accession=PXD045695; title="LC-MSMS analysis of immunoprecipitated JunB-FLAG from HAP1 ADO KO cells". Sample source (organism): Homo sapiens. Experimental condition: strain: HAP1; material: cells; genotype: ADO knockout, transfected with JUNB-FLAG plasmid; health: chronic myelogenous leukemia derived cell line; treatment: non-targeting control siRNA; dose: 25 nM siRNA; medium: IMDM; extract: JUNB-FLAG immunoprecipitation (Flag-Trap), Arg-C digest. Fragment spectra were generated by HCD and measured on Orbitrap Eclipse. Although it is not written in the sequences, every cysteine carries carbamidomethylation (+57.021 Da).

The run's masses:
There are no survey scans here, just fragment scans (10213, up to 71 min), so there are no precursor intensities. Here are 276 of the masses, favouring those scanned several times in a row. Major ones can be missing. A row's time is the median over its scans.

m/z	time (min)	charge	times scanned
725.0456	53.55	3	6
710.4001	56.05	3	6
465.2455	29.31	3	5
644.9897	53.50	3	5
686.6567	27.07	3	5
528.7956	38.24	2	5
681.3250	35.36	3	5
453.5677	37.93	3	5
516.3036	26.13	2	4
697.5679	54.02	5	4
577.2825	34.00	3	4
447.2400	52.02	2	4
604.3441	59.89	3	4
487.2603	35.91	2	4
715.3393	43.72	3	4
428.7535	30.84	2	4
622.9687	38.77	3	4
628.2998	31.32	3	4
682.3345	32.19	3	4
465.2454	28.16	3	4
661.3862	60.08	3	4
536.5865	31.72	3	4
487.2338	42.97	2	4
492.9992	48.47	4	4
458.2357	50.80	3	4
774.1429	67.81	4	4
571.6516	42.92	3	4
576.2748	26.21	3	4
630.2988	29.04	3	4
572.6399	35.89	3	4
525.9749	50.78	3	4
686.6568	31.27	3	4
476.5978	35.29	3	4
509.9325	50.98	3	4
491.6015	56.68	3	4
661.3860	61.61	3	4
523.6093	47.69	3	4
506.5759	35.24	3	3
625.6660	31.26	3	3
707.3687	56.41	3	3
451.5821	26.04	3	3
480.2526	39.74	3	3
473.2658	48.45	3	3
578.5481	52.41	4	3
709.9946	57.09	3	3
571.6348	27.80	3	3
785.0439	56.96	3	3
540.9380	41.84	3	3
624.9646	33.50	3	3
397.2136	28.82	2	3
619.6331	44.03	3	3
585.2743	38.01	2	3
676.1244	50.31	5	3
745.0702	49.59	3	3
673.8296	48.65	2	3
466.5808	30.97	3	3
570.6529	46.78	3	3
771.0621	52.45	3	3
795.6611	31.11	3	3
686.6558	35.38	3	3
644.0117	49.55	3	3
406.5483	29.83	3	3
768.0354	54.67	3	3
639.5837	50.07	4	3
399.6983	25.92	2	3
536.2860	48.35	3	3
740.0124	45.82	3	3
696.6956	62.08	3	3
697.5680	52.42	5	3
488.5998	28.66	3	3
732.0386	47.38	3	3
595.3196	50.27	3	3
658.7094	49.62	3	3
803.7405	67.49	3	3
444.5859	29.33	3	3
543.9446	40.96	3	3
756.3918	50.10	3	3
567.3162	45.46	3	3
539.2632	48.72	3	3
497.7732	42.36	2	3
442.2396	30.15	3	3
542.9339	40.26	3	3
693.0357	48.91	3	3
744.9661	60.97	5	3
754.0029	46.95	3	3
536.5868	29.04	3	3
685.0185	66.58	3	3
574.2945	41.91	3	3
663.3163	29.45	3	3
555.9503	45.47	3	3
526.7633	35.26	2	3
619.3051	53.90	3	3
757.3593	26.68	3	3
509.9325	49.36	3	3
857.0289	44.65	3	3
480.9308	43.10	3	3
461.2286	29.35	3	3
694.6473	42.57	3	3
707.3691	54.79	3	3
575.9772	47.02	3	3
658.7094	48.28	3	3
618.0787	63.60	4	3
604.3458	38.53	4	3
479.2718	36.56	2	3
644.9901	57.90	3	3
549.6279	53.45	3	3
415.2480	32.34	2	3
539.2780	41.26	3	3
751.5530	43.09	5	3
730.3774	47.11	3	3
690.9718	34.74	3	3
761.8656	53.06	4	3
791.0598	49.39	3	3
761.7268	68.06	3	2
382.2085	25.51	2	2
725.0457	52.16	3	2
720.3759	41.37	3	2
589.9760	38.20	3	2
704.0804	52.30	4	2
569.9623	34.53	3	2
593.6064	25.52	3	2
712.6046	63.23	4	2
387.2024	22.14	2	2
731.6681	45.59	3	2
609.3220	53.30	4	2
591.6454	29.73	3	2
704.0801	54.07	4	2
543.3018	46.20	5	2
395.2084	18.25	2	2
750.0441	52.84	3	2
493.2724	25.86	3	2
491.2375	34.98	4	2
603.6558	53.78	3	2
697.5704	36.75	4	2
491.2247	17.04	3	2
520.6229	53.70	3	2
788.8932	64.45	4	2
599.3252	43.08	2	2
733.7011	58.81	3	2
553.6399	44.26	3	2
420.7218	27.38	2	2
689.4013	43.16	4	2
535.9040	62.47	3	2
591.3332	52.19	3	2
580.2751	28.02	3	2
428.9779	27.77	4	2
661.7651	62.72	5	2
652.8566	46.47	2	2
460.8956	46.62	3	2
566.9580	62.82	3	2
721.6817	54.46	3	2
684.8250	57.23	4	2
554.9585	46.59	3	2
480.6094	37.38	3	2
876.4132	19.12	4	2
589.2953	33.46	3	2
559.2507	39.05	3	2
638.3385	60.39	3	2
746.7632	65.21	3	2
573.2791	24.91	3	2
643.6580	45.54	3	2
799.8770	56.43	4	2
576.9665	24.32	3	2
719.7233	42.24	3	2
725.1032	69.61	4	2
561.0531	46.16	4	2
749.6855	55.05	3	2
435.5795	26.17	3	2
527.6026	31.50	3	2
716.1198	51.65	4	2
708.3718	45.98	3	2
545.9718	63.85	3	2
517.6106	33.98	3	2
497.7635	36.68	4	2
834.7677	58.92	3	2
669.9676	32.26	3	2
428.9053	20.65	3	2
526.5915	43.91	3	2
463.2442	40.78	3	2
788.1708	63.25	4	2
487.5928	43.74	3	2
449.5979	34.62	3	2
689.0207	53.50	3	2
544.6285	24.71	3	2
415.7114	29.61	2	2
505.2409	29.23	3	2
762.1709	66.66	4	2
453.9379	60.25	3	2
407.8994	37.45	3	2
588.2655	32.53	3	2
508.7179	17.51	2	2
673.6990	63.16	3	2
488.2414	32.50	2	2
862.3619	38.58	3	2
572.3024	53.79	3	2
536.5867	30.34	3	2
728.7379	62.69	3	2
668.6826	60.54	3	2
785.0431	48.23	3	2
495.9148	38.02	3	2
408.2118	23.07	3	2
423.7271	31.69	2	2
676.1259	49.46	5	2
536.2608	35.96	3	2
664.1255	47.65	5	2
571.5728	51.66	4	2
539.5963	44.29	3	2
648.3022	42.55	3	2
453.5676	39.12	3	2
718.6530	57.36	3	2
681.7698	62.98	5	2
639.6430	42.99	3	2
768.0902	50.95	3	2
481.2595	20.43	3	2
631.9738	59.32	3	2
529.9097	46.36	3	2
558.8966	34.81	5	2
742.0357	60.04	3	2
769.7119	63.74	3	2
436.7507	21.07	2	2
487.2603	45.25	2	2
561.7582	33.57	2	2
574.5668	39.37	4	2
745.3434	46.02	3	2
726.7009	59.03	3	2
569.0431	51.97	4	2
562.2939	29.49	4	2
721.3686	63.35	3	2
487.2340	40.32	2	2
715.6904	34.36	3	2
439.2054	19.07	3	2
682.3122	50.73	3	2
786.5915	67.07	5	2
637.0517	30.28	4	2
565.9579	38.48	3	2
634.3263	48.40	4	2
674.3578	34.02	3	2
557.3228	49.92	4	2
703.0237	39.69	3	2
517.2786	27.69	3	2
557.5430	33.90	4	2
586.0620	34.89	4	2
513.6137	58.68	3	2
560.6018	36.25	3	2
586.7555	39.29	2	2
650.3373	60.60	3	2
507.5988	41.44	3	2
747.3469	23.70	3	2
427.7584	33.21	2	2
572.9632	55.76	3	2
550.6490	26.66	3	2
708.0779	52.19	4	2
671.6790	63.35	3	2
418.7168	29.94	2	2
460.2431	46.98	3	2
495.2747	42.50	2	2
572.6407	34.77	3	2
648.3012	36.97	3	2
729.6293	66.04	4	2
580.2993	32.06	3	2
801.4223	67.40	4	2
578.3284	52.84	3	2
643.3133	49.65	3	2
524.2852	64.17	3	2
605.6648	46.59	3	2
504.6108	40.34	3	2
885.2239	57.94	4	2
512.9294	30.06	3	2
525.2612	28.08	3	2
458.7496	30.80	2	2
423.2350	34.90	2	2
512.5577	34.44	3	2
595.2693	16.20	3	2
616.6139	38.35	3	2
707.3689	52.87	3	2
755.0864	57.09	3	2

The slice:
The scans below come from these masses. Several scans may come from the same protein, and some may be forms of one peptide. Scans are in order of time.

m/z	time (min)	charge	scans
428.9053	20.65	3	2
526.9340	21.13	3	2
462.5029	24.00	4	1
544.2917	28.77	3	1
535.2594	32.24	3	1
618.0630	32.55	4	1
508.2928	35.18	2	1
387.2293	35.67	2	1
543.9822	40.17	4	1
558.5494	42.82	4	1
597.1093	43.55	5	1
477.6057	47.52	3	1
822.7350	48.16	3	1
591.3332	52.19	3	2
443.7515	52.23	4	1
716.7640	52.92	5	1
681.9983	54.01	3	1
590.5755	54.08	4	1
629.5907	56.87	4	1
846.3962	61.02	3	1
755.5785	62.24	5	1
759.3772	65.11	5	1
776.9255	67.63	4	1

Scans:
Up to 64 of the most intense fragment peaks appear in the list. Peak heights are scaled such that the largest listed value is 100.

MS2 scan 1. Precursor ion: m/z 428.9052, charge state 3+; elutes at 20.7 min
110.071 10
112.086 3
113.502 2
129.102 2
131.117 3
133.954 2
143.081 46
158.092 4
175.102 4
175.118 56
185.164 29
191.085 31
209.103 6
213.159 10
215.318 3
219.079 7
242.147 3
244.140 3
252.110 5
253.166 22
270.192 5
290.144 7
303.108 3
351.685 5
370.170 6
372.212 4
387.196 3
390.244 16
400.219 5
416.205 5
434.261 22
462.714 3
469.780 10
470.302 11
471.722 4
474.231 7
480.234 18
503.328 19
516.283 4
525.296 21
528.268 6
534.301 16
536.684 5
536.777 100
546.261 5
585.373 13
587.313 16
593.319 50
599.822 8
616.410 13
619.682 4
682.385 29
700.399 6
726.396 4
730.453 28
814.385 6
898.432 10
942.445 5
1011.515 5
Call: VLLQERGAQDR (0.99)
From: Hyaluronan mediated motility receptor (HMMR, O75330)
Peak annotations:
imm R-NH3	112.09
y1-NH3	158.09
y1	175.12
a2	185.16
b2	213.16
internal LQ	242.15
y2	290.14
y6++	351.69
y7++	416.21
y8-NH3++	471.72
y8++	480.23
y9-NH3++	528.27
y9++	536.78
y5	546.26
y10++	593.32
y7-NH3	814.39
Another precursor seems to contribute: LRISPDR (2+, m/z 428.75): b2 270.19, y3 387.20, y4 474.23, y5 587.31, b6 682.39

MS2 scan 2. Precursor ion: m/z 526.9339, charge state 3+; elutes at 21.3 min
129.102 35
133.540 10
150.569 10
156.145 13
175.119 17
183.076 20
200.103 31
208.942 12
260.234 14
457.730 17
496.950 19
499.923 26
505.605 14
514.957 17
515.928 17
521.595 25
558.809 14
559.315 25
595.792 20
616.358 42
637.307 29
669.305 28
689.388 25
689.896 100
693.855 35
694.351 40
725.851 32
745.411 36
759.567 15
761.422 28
Call: none found

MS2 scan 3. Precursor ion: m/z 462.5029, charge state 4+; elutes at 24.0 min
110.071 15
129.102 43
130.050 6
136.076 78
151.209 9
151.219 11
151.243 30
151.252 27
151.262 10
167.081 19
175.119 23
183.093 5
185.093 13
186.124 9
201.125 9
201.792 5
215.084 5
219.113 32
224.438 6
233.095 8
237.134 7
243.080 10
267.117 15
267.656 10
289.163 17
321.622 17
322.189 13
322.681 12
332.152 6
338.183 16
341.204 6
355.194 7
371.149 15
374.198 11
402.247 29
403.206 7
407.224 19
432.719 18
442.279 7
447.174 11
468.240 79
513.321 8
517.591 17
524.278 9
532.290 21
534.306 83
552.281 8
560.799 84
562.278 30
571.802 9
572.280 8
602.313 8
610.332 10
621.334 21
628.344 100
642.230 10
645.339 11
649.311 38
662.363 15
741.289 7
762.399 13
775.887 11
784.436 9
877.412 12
Call: TRLAADVGKAGAEREFR (0.99)
From: ADP/ATP translocase 2 (SLC25A5, P05141)
Peak annotations:
y1	175.12
b3++	186.12
y2	322.19
y9+++	355.19
y10+++	374.20
y11+++	407.22
y7++	432.72
b4	442.28
y8++	468.24
b5	513.32
y9++	532.29
y10-NH3++	552.28
y10++	560.80
y11++	610.33
b6	628.34
b8	784.44

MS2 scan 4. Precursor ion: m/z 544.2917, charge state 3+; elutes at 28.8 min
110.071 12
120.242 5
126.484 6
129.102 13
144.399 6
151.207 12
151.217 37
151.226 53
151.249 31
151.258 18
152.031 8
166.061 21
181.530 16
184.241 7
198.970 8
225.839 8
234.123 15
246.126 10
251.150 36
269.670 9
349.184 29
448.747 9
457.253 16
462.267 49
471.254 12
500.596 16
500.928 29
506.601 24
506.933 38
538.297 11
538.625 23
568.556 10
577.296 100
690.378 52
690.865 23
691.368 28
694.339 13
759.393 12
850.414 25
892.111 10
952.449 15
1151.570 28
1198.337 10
Call: IHTKSITCLDISSR (0.99)
From: Proteasomal ATPase-associated factor 1 (PAAF1, Q9BRP4)
Peak annotations:
imm H	110.07
b2	251.15
y3	349.18
y4	462.27
b8++	471.25
y13+++	506.60
y13+++ 13C	506.93
parent-H2O+++	538.30
parent-NH3+++	538.63
y5	577.30
y6	690.38
y12++	690.87
y12++ 13C	691.37
y13++	759.39
y7	850.41
y10	1151.57

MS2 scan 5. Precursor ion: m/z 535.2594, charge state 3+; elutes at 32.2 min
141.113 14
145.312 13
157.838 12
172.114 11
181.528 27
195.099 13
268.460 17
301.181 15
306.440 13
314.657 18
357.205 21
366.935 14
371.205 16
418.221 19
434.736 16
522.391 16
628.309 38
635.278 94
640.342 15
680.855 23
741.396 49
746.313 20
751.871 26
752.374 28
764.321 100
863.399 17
Call: TPGRSELVEGCGWR (0.90)
From: Tripartite motif-containing protein 14 (TRIM14, Q14142)
Peak annotations:
b6++	314.66
b7++	371.21
y3	418.22
b6	628.31
y5	635.28
internal PGRSEL	640.34
b7	741.40
y6-H2O	746.31
y13++	751.87
y13++ 13C	752.37
y6	764.32
y7	863.40

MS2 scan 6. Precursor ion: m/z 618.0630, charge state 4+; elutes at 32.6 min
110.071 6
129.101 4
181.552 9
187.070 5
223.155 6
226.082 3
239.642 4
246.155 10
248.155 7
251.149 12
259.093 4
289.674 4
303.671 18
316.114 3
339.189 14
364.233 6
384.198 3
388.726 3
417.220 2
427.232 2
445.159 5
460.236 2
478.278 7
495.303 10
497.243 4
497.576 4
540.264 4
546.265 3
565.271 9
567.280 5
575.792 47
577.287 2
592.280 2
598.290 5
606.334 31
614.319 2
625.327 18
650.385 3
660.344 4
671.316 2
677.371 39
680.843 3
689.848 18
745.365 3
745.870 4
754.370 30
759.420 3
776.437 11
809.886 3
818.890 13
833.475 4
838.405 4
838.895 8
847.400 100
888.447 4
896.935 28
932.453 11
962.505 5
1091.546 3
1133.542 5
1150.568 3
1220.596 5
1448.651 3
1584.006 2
Call: HLLNQAVGEEEVPKCSFREAR (0.99)
From: Nuclear speckle splicing regulatory protein 1 (NSRP1, Q9H0G5)
Peak annotations:
imm H	110.07
internal GE	187.07
a2	223.16
b4++	239.64
y2	246.16
b2	251.15
internal EE	259.09
b5++	303.67
internal GEE	316.11
b6++	339.19
b3	364.23
y9+++	384.20
b7++	388.73
y10+++	417.22
internal LNQA	427.23
internal GEEE	445.16
y11+++	460.24
b4	478.28
y13+++	546.27
y14+++	565.27
y9-NH3++	567.28
y9++	575.79
y15+++	598.29
b5	606.33
y10++	625.33
b6	677.37
y11-H2O++	680.84
y11++	689.85
y12-H2O++	745.37
y12-H2O++ 13C	745.87
y12++	754.37
b7-NH3	759.42
b7	776.44
y13-H2O++	809.89
y13++	818.89
y14-NH3++	838.90
y14++	847.40
y15++	896.94
y16++	932.45
b9	962.51
b10	1091.55
y9-NH3	1133.54
y9	1150.57
b11	1220.60

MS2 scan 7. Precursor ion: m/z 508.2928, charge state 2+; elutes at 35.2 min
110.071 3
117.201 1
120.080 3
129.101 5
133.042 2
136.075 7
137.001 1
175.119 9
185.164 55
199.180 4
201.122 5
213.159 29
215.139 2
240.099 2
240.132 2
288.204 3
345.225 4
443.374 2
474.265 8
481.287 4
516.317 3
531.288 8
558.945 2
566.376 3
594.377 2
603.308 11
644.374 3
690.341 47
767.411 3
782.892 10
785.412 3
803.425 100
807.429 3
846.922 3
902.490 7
Call: LVLSEEAVR (0.99)
From: Centrosomal protein of 72 kDa (CEP72, Q9P209)
Peak annotations:
y1	175.12
a2	185.16
internal LS	201.12
b2	213.16
y3	345.23
y4	474.27
y5	603.31
y6	690.34
y7-H2O	785.41
y7	803.43
y8	902.49

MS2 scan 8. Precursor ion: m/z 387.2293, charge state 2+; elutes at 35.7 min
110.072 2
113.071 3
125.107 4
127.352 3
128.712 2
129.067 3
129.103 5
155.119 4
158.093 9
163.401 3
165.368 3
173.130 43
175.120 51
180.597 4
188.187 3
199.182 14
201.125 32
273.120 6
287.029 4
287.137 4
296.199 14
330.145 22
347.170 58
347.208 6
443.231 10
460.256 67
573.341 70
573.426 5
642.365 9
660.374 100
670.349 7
Call: LSLIGDR (0.99)
From: Protein furry homolog-like (FRYL, O94915)
Peak annotations:
y1-NH3	158.09
a2	173.13
y1	175.12
b2	201.13
y2-NH3	273.12
b3-H2O	296.20
y3-NH3	330.15
y3	347.17
y4-NH3	443.23
y4	460.26
y5	573.34
y6-H2O	642.37
y6	660.37

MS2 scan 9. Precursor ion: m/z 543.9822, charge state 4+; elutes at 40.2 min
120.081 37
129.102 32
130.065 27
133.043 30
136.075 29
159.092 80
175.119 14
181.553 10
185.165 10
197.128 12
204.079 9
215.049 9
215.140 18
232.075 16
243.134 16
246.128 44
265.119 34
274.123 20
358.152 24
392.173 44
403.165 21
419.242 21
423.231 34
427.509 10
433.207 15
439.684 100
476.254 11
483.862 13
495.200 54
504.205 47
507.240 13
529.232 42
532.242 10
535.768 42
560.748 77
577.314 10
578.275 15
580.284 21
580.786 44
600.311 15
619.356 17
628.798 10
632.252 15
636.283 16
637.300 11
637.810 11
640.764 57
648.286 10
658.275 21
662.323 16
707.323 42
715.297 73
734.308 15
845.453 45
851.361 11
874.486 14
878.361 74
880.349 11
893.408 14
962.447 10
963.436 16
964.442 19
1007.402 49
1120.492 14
Call: ACKFAEWCLEYGEHGCR (0.99)
From: Glutathione S-transferase LANCL1 (LANCL1, O43813)
Peak annotations:
imm F	120.08
imm C(cam)	133.04
imm Y	136.08
imm W	159.09
y1	175.12
a2	204.08
internal LE-CO	215.14
b2	232.08
internal LE	243.13
internal CL-CO	246.13
y4++	265.12
internal CL	274.12
y6++	358.15
y3	392.17
internal CLE	403.17
y10+++	427.51
y7++	439.68
internal KFAE	476.25
y8-H2O++	495.20
y8++	504.21
b4	507.24
y4	529.23
y9++	560.75
b5	578.28
y10-NH3++	632.25
y10++	640.76
b10++	648.29
y5	658.28
b6	707.32
y6	715.30
y7	878.36
b7	893.41
y8	1007.40
y9	1120.49

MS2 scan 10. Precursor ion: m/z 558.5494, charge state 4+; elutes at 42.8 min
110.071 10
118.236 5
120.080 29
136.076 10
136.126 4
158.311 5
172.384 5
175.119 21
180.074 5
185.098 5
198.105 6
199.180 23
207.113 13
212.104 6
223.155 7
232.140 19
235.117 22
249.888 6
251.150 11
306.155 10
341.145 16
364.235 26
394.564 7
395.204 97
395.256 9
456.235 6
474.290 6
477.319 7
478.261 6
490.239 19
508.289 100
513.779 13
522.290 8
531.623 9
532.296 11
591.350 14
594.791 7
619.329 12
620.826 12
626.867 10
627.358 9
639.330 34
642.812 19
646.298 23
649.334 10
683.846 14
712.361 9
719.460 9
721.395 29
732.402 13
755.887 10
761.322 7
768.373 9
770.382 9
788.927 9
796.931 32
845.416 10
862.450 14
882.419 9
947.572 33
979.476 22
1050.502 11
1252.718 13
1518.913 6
Call: LIHLNKIDPHAPNEMLYGR (0.99)
From: Glutathione S-transferase LANCL1 (LANCL1, O43813)
Peak annotations:
imm H	110.07
imm Y	136.08
y1	175.12
y3++	198.11
a2	199.18
internal PN	212.10
internal IH-CO	223.16
y2	232.14
internal PH	235.12
internal IH	251.15
internal PHA	306.16
internal PNE	341.15
b3	364.24
b10+++	394.56
y3	395.20
b8++	474.29
b4	477.32
y8++	490.24
y4	508.29
b14+++	531.62
b11++	626.87
y5	639.33
y11++	642.81
internal PHAPNE	646.30
b6	719.46
b13++	732.40
y6	768.37
b14++	796.93
b15++	862.45
y7	882.42
b8	947.57
y8	979.48
y9	1050.50
b11	1252.72

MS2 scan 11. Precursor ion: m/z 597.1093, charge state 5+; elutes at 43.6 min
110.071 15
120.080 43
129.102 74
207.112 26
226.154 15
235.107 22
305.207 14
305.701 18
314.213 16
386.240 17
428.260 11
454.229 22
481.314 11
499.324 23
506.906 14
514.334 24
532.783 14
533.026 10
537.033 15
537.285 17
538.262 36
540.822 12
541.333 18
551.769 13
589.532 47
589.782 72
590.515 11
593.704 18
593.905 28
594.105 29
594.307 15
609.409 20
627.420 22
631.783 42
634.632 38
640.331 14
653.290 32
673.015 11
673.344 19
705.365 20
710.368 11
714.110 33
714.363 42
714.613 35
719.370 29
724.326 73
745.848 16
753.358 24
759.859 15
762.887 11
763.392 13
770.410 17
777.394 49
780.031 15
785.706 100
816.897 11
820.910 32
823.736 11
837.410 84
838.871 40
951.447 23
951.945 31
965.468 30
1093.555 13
Call: KPEAQLPAVYPFAAAMYQNELFNLQK (0.60)
From: Ras GTPase-activating-like protein IQGAP2 (IQGAP2, Q13576), if the peptide is right
Peak annotations:
imm F	120.08
y1-H2O	129.10
b2	226.15
parent-NH3^5	593.70
parent-NH3^5 13C	593.91
parent-NH3^5 13C2	594.11
parent-NH3^5 13C3	594.31
y10-NH3++	640.33
y11++	714.36
y14++	820.91

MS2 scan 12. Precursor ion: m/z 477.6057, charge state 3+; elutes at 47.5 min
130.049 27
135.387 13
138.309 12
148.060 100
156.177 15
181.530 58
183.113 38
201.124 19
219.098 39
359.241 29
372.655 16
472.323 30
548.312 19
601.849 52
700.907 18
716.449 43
Call: EVGTEAKMLLLAR (0.90)
From: Proteasomal ATPase-associated factor 1 (PAAF1, Q9BRP4)
Peak annotations:
a2	201.12
y3	359.24
y4	472.32
y11++	601.85
y6	716.45

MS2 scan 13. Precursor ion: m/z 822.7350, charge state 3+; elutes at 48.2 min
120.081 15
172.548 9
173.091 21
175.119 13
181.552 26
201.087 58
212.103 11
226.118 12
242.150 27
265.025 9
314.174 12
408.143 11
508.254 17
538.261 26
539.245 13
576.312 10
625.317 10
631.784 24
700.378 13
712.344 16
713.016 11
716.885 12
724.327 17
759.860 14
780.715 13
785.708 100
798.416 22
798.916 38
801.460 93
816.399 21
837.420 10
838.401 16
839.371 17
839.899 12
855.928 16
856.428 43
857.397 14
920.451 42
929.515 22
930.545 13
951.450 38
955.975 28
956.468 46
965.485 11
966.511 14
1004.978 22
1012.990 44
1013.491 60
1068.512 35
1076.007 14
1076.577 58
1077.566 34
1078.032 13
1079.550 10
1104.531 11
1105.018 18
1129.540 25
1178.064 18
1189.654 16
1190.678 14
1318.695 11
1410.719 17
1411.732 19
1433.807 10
Call: AEIQNAEDYNEIFQPKNSISR (0.99)
From: Katanin p80 WD40 repeat-containing subunit B1 (KATNB1, Q9BVA0)
Peak annotations:
imm F	120.08
a2	173.09
y1	175.12
b2	201.09
b3	314.17
internal EDY	408.14
b5-H2O	538.26
b5-NH3	539.25
y5	576.31
y12++	716.89
y13++	798.42
y13++ 13C	798.92
y7	801.46
y14++	855.93
y15++	920.45
y8	929.52
y16++	955.98
y16++ 13C	956.47
y17++	1012.99
y17++ 13C	1013.49
y18-NH3++	1068.51
y9	1076.58

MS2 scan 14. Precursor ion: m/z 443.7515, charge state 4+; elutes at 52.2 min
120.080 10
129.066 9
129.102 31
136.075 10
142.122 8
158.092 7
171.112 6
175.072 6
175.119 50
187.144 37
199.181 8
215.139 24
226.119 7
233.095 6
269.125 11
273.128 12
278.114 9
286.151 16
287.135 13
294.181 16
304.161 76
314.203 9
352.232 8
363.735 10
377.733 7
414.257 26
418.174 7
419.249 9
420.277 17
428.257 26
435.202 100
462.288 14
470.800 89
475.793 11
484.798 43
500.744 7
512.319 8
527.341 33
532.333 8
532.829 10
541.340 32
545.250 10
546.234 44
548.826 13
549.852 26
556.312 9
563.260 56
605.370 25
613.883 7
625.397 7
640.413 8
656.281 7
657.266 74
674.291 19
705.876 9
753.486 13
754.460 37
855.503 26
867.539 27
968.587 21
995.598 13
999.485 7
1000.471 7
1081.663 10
Call: LTNKIRELLQQMER (0.99)
From: Glutathione S-transferase LANCL1 (LANCL1, O43813)
Peak annotations:
y1-NH3	158.09
y1	175.12
a2	187.14
b2	215.14
y4-H2O++	273.13
y2-H2O	286.15
y2-NH3	287.14
y2	304.16
b6++	363.74
y3-NH3	418.17
b7-H2O++	419.25
b7++	428.26
y3	435.20
b8-H2O++	475.79
b8++	484.80
internal IREL	512.32
b9-H2O++	532.33
b9-NH3++	532.83
b9++	541.34
y4-H2O	545.25
y4-NH3	546.23
y4	563.26
b10++	605.37
y5-NH3	674.29
b7	855.50
b8	968.59
b9	1081.66

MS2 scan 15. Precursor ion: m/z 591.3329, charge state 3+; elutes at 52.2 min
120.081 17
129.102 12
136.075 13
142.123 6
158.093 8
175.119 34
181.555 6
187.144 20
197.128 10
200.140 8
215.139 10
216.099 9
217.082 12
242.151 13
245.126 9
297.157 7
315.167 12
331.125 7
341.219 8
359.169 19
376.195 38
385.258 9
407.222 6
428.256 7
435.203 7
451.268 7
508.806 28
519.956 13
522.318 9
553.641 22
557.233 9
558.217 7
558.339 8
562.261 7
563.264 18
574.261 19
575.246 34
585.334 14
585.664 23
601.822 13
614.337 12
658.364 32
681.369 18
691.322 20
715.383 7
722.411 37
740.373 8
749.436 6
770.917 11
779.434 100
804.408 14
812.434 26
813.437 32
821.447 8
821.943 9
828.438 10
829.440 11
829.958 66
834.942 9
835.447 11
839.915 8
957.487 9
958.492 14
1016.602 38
Same neutral mass as scan 14, in a different charge state and at about the same time. The peaks in common include scan 14's b2, b7++, y1, y3 and y4.
Call: LTNKIRELLQQMER (0.99)
From: Glutathione S-transferase LANCL1 (LANCL1, O43813)
Peak annotations:
y1-NH3	158.09
y1	175.12
a2	187.14
b2-H2O	197.13
b2	215.14
internal TN	216.10
internal LQ	242.15
b7++	428.26
y3	435.20
y12+++	519.96
y13+++	553.64
y4	563.26
parent-H2O+++	585.33
parent-NH3+++	585.66
y9++	601.82
y10++	658.36
y5	691.32
y11++	722.41
y12-NH3++	770.92
y12++	779.43
y6	804.41
y13-NH3++	821.45
y13-NH3++ 13C	821.94
y13++	829.96
Another precursor seems to contribute: DIRPGAAFEPTYIYR (3+, m/z 590.31): y3 451.27, y4 614.34, b7 681.37, y5 715.38, y6 812.43, b8 828.44, b9 957.49

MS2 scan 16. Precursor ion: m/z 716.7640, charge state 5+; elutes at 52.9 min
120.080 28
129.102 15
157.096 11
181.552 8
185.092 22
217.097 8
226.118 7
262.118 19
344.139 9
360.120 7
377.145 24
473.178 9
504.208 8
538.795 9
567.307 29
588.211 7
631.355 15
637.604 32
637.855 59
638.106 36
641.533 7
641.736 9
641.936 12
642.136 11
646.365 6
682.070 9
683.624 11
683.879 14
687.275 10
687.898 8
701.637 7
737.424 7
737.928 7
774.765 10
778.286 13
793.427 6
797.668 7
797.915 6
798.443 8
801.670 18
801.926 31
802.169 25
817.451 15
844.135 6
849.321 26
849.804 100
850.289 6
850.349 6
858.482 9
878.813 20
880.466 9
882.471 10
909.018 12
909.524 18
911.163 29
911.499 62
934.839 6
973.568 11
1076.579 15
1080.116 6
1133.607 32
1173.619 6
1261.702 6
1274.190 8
Call: FNDPSGCAPSPGAYDVKTLEVLKGPVSFQKSQR (0.99)
From: Hyaluronan mediated motility receptor (HMMR, O75330)
Peak annotations:
imm F	120.08
internal PS-CO	157.10
internal PS	185.09
internal PGA	226.12
b2	262.12
b3-NH3	360.12
b3	377.15
internal PSGCA	473.18
internal PGAYD	504.21
y9++	538.80
y10++	567.31
y11++	631.36
y30^5	641.53
y30^5 13C	641.74
y30^5 13C2	641.94
y30^5 13C3	642.14
y5	646.37
y18+++	682.07
y12++	687.90
y13++	737.42
y13++ 13C	737.93
y20+++	774.77
b7	778.29
y6	793.43
y21+++	798.44
y22+++	817.45
b8	849.32
y23+++	849.80
y24+++	878.81
y7	880.47
y16++	909.02
y16++ 13C	909.52
y25+++	911.16
y25+++ 13C	911.50
y26+++	934.84
y9	1076.58
y19++	1080.12
y10	1133.61
y11	1261.70
y23++	1274.19

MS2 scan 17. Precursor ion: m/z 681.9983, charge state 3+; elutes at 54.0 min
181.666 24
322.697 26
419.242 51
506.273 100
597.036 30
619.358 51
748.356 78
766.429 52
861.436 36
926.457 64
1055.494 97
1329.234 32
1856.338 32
Call: KSSSETQIQECFLSPFR (0.99)
From: DNA repair and recombination protein RAD54-like (RAD54L, Q92698)
Peak annotations:
y3	419.24
y4	506.27
y5	619.36
b7	748.36
y6	766.43
b8	861.44
y7	926.46
y8	1055.49

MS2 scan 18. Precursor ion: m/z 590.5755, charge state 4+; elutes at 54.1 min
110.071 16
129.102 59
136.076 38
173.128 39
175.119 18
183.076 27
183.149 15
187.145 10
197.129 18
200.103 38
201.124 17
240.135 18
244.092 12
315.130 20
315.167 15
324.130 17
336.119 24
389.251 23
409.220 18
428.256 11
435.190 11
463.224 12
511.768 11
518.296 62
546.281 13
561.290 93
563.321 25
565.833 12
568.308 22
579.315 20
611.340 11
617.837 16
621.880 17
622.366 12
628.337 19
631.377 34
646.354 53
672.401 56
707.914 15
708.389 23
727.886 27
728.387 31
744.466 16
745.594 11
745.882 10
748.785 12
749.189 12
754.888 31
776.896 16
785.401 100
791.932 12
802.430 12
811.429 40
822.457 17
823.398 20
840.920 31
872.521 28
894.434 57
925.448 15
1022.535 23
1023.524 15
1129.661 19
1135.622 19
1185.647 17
Call: EKTSLSANNATLEKQLIELTR (0.99)
From: Hyaluronan mediated motility receptor (HMMR, O75330)
Peak annotations:
y1	175.12
b2-H2O	240.14
y3	389.25
y7-NH3++	428.26
y4	518.30
y10++	621.88
b6-H2O	628.34
y5	631.38
y11++	672.40
y12++	707.91
y6	744.47
y7	872.52
y9	1129.66

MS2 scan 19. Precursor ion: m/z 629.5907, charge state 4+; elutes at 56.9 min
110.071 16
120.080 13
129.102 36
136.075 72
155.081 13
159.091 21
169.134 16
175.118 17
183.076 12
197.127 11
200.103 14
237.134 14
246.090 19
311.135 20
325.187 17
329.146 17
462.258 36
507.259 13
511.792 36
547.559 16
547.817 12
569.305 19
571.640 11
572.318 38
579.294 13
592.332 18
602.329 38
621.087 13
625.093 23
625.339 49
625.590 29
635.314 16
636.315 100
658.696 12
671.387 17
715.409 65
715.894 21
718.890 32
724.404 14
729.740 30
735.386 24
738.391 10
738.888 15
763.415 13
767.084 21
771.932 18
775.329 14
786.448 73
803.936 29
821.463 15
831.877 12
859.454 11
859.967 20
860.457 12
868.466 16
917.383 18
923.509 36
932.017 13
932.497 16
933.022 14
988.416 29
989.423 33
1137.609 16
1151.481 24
Call: QAEPVQKQGLWLDVHALGELQR (0.99)
From: Alanine--tRNA ligase, mitochondrial (AARS2, Q5JTZ9)
Peak annotations:
imm H	110.07
imm W	159.09
internal PV-CO	169.13
y1	175.12
b2-NH3	183.08
internal PV	197.13
b2	200.10
internal VH	237.13
b3-H2O	311.14
internal PVQ	325.19
b3	329.15
y8++	462.26
b5-H2O	507.26
y9++	511.79
y19++++	547.56
y10++	569.31
y5	602.33
parent-H2O++++	625.09
parent-NH3++++	625.34
parent-NH3++++ 13C	625.59
b6-H2O	635.31
y6	715.41
y12++	718.89
y19+++	729.74
b20+++	738.39
b13-NH3++	738.89
b7-H2O	763.42
y7	786.45
y14++	803.94
y15-NH3++	859.45
y8	923.51
y16++	932.02
y10	1137.61
Another precursor seems to contribute: WPDFNQEAYVGGTM(ox)VR (3+, m/z 629.29): y5 579.29, y6 636.32, y7 735.39, b7 917.38, b8 988.42, b9 1151.48

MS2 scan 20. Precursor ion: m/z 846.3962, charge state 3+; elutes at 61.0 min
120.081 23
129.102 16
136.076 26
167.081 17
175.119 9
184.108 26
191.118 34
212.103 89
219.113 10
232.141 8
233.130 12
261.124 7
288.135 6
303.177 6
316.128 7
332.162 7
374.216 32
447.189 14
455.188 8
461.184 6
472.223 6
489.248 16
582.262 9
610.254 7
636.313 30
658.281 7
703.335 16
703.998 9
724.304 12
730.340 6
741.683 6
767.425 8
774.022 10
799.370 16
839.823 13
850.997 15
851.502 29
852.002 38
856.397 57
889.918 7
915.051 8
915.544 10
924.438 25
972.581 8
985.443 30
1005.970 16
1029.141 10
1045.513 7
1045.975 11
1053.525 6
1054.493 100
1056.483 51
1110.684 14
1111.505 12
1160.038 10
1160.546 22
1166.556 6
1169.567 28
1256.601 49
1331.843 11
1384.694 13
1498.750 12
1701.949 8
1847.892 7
Call: AFPNPYADYNKSLAEGYFDAAGR (0.99)
From: Glutathione S-transferase LANCL1 (LANCL1, O43813)
Peak annotations:
imm F	120.08
imm Y	136.08
y1	175.12
internal PN-CO	184.11
a2	191.12
internal PN	212.10
b2	219.11
y2	232.14
internal PY-CO	233.13
internal PY	261.12
y3	303.18
internal PYA	332.16
y4	374.22
internal PYAD	447.19
y5-NH3	472.22
y5	489.25
internal PYADY	610.25
y6	636.31
internal PNPYAD	658.28
y7	799.37
y8	856.40
y17++	924.44
y9	985.44
y18++	1005.97
y19-NH3++	1045.98
y19++	1054.49
y10	1056.48
y20++	1111.51
y21++	1160.04
y21++ 13C	1160.55
y11	1169.57
y12	1256.60
y13	1384.69
y14	1498.75
y17	1847.89

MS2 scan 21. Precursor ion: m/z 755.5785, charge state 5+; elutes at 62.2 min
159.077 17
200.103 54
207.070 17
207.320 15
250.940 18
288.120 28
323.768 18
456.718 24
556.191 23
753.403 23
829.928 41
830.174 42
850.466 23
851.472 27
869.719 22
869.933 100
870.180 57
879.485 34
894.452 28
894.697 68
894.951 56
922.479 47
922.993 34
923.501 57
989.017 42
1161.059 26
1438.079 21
Call: AQVCGGFILHEAVAPECLRLGDQVQLHVDEAWR (0.60)
From: Alanine--tRNA ligase, mitochondrial (AARS2, Q5JTZ9), if the peptide is right
Peak annotations:
b2	200.10
y7++	456.72
y19++	1161.06

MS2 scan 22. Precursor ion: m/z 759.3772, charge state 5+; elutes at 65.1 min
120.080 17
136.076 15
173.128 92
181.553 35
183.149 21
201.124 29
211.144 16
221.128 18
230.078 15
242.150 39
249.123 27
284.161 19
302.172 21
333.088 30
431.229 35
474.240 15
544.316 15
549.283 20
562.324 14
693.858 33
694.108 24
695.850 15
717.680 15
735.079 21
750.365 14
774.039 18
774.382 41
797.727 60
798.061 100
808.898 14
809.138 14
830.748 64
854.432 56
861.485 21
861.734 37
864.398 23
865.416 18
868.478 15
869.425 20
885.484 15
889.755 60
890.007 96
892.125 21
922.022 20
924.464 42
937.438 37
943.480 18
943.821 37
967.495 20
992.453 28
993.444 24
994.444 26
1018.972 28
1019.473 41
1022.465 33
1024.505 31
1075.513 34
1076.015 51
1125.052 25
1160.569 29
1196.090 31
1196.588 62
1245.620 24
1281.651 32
Call: SITFLCGDAGPLAVAAVLYHKMNNEKQAEDCITR (0.99)
From: Glutathione S-transferase LANCL1 (LANCL1, O43813)
Peak annotations:
imm F	120.08
imm Y	136.08
a2	173.13
internal PL-CO	183.15
b2	201.12
internal PL	211.14
internal TF-CO	221.13
internal AVA	242.15
internal TF	249.12
b3-H2O	284.16
b3	302.17
internal CGD	333.09
b4-H2O	431.23
b5-H2O	544.32
y4	549.28
b5	562.32
y18+++	750.37
y19+++	774.04
y20+++	797.73
y20+++ 13C	798.06
y21+++	830.75
y22+++	854.43
y7	864.40
y23+++	892.13
y24+++	924.46
y15++	937.44
y25+++	943.48
y25+++ 13C	943.82
y8	992.45
y16++	1018.97
y16++ 13C	1019.47
b10	1022.47
y28+++	1024.51
y17++	1075.51
y17++ 13C	1076.02
y18++	1125.05
y19++	1160.57
y20++	1196.09
y20++ 13C	1196.59
y21++	1245.62

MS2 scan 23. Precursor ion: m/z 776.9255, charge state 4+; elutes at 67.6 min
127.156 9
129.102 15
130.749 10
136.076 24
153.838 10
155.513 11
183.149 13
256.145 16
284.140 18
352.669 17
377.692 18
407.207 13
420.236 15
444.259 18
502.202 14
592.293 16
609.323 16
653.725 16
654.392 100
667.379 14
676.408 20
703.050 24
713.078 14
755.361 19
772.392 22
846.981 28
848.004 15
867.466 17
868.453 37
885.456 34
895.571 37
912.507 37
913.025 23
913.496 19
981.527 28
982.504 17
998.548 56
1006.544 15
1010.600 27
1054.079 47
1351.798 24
Call: QVMLHYLLPWMNNIELVDLKPLPTAR (0.90)
From: Protein furry homolog-like (FRYL, O94915)
Peak annotations:
imm Y	136.08
internal PW-CO	256.15
internal PW	284.14
b6-H2O++	377.69
y4	444.26
b5-NH3	592.29
b5	609.32
y6	654.39
y12++	676.41
y18+++	703.05
b6-NH3	755.36
b6	772.39
y15++	846.98
b7-H2O	867.47
b7-NH3	868.45
b7	885.46
y8	895.57
y16++	912.51
b8-NH3	981.53
b8	998.55
y9	1010.60
y18++	1054.08
y12	1351.80

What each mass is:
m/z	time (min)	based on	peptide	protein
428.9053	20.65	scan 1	VLLQERGAQDR	HMMR
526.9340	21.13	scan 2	unlabelled	-
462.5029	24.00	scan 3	TRLAADVGKAGAEREFR	SLC25A5
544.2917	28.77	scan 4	IHTKSITCLDISSR	PAAF1
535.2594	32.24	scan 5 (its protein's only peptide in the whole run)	TPGRSELVEGCGWR	TRIM14 (rests on one peptide)
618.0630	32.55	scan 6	HLLNQAVGEEEVPKCSFREAR	NSRP1
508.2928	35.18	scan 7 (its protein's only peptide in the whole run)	LVLSEEAVR	CEP72 (rests on one peptide)
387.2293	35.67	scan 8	LSLIGDR	FRYL
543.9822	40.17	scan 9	ACKFAEWCLEYGEHGCR	LANCL1
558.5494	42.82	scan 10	LIHLNKIDPHAPNEMLYGR	LANCL1
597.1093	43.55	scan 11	KPEAQLPAVYPFAAAMYQNELFNLQK (uncertain)	IQGAP2, if the peptide is right
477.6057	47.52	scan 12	EVGTEAKMLLLAR	PAAF1
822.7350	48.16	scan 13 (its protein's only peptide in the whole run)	AEIQNAEDYNEIFQPKNSISR	KATNB1 (rests on one peptide)
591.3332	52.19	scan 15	LTNKIRELLQQMER	LANCL1
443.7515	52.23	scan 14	LTNKIRELLQQMER	LANCL1
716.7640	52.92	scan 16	FNDPSGCAPSPGAYDVKTLEVLKGPVSFQKSQR	HMMR
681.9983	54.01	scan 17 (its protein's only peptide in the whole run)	KSSSETQIQECFLSPFR	RAD54L (rests on one peptide)
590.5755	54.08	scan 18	EKTSLSANNATLEKQLIELTR	HMMR
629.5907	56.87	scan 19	QAEPVQKQGLWLDVHALGELQR	AARS2
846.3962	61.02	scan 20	AFPNPYADYNKSLAEGYFDAAGR	LANCL1
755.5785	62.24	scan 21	AQVCGGFILHEAVAPECLRLGDQVQLHVDEAWR (uncertain)	AARS2, if the peptide is right
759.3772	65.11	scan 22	SITFLCGDAGPLAVAAVLYHKMNNEKQAEDCITR	LANCL1
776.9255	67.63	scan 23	QVMLHYLLPWMNNIELVDLKPLPTAR	FRYL

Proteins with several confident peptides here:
- Scans 1, 16 and 18: 3 peptides of Hyaluronan mediated motility receptor (HMMR, O75330). These scans cover residues 11-43, 93-103 and 125-145 of its 724 residues.
- Scans 4 and 12: 2 peptides of Proteasomal ATPase-associated factor 1 (PAAF1, Q9BRP4). These scans cover residues 90-103 and 246-258 of its 392 residues.
- Scans 8 and 23: 2 peptides of Protein furry homolog-like (FRYL, O94915). These scans cover residues 1303-1328 and 1944-1950 of its 3013 residues.
- Scans 9, 10, 14, 15, 20 and 22: 5 peptides of Glutathione S-transferase LANCL1 (LANCL1, O43813). These scans cover residues 5-27, 36-49, 103-155 and 348-364 of its 399 residues.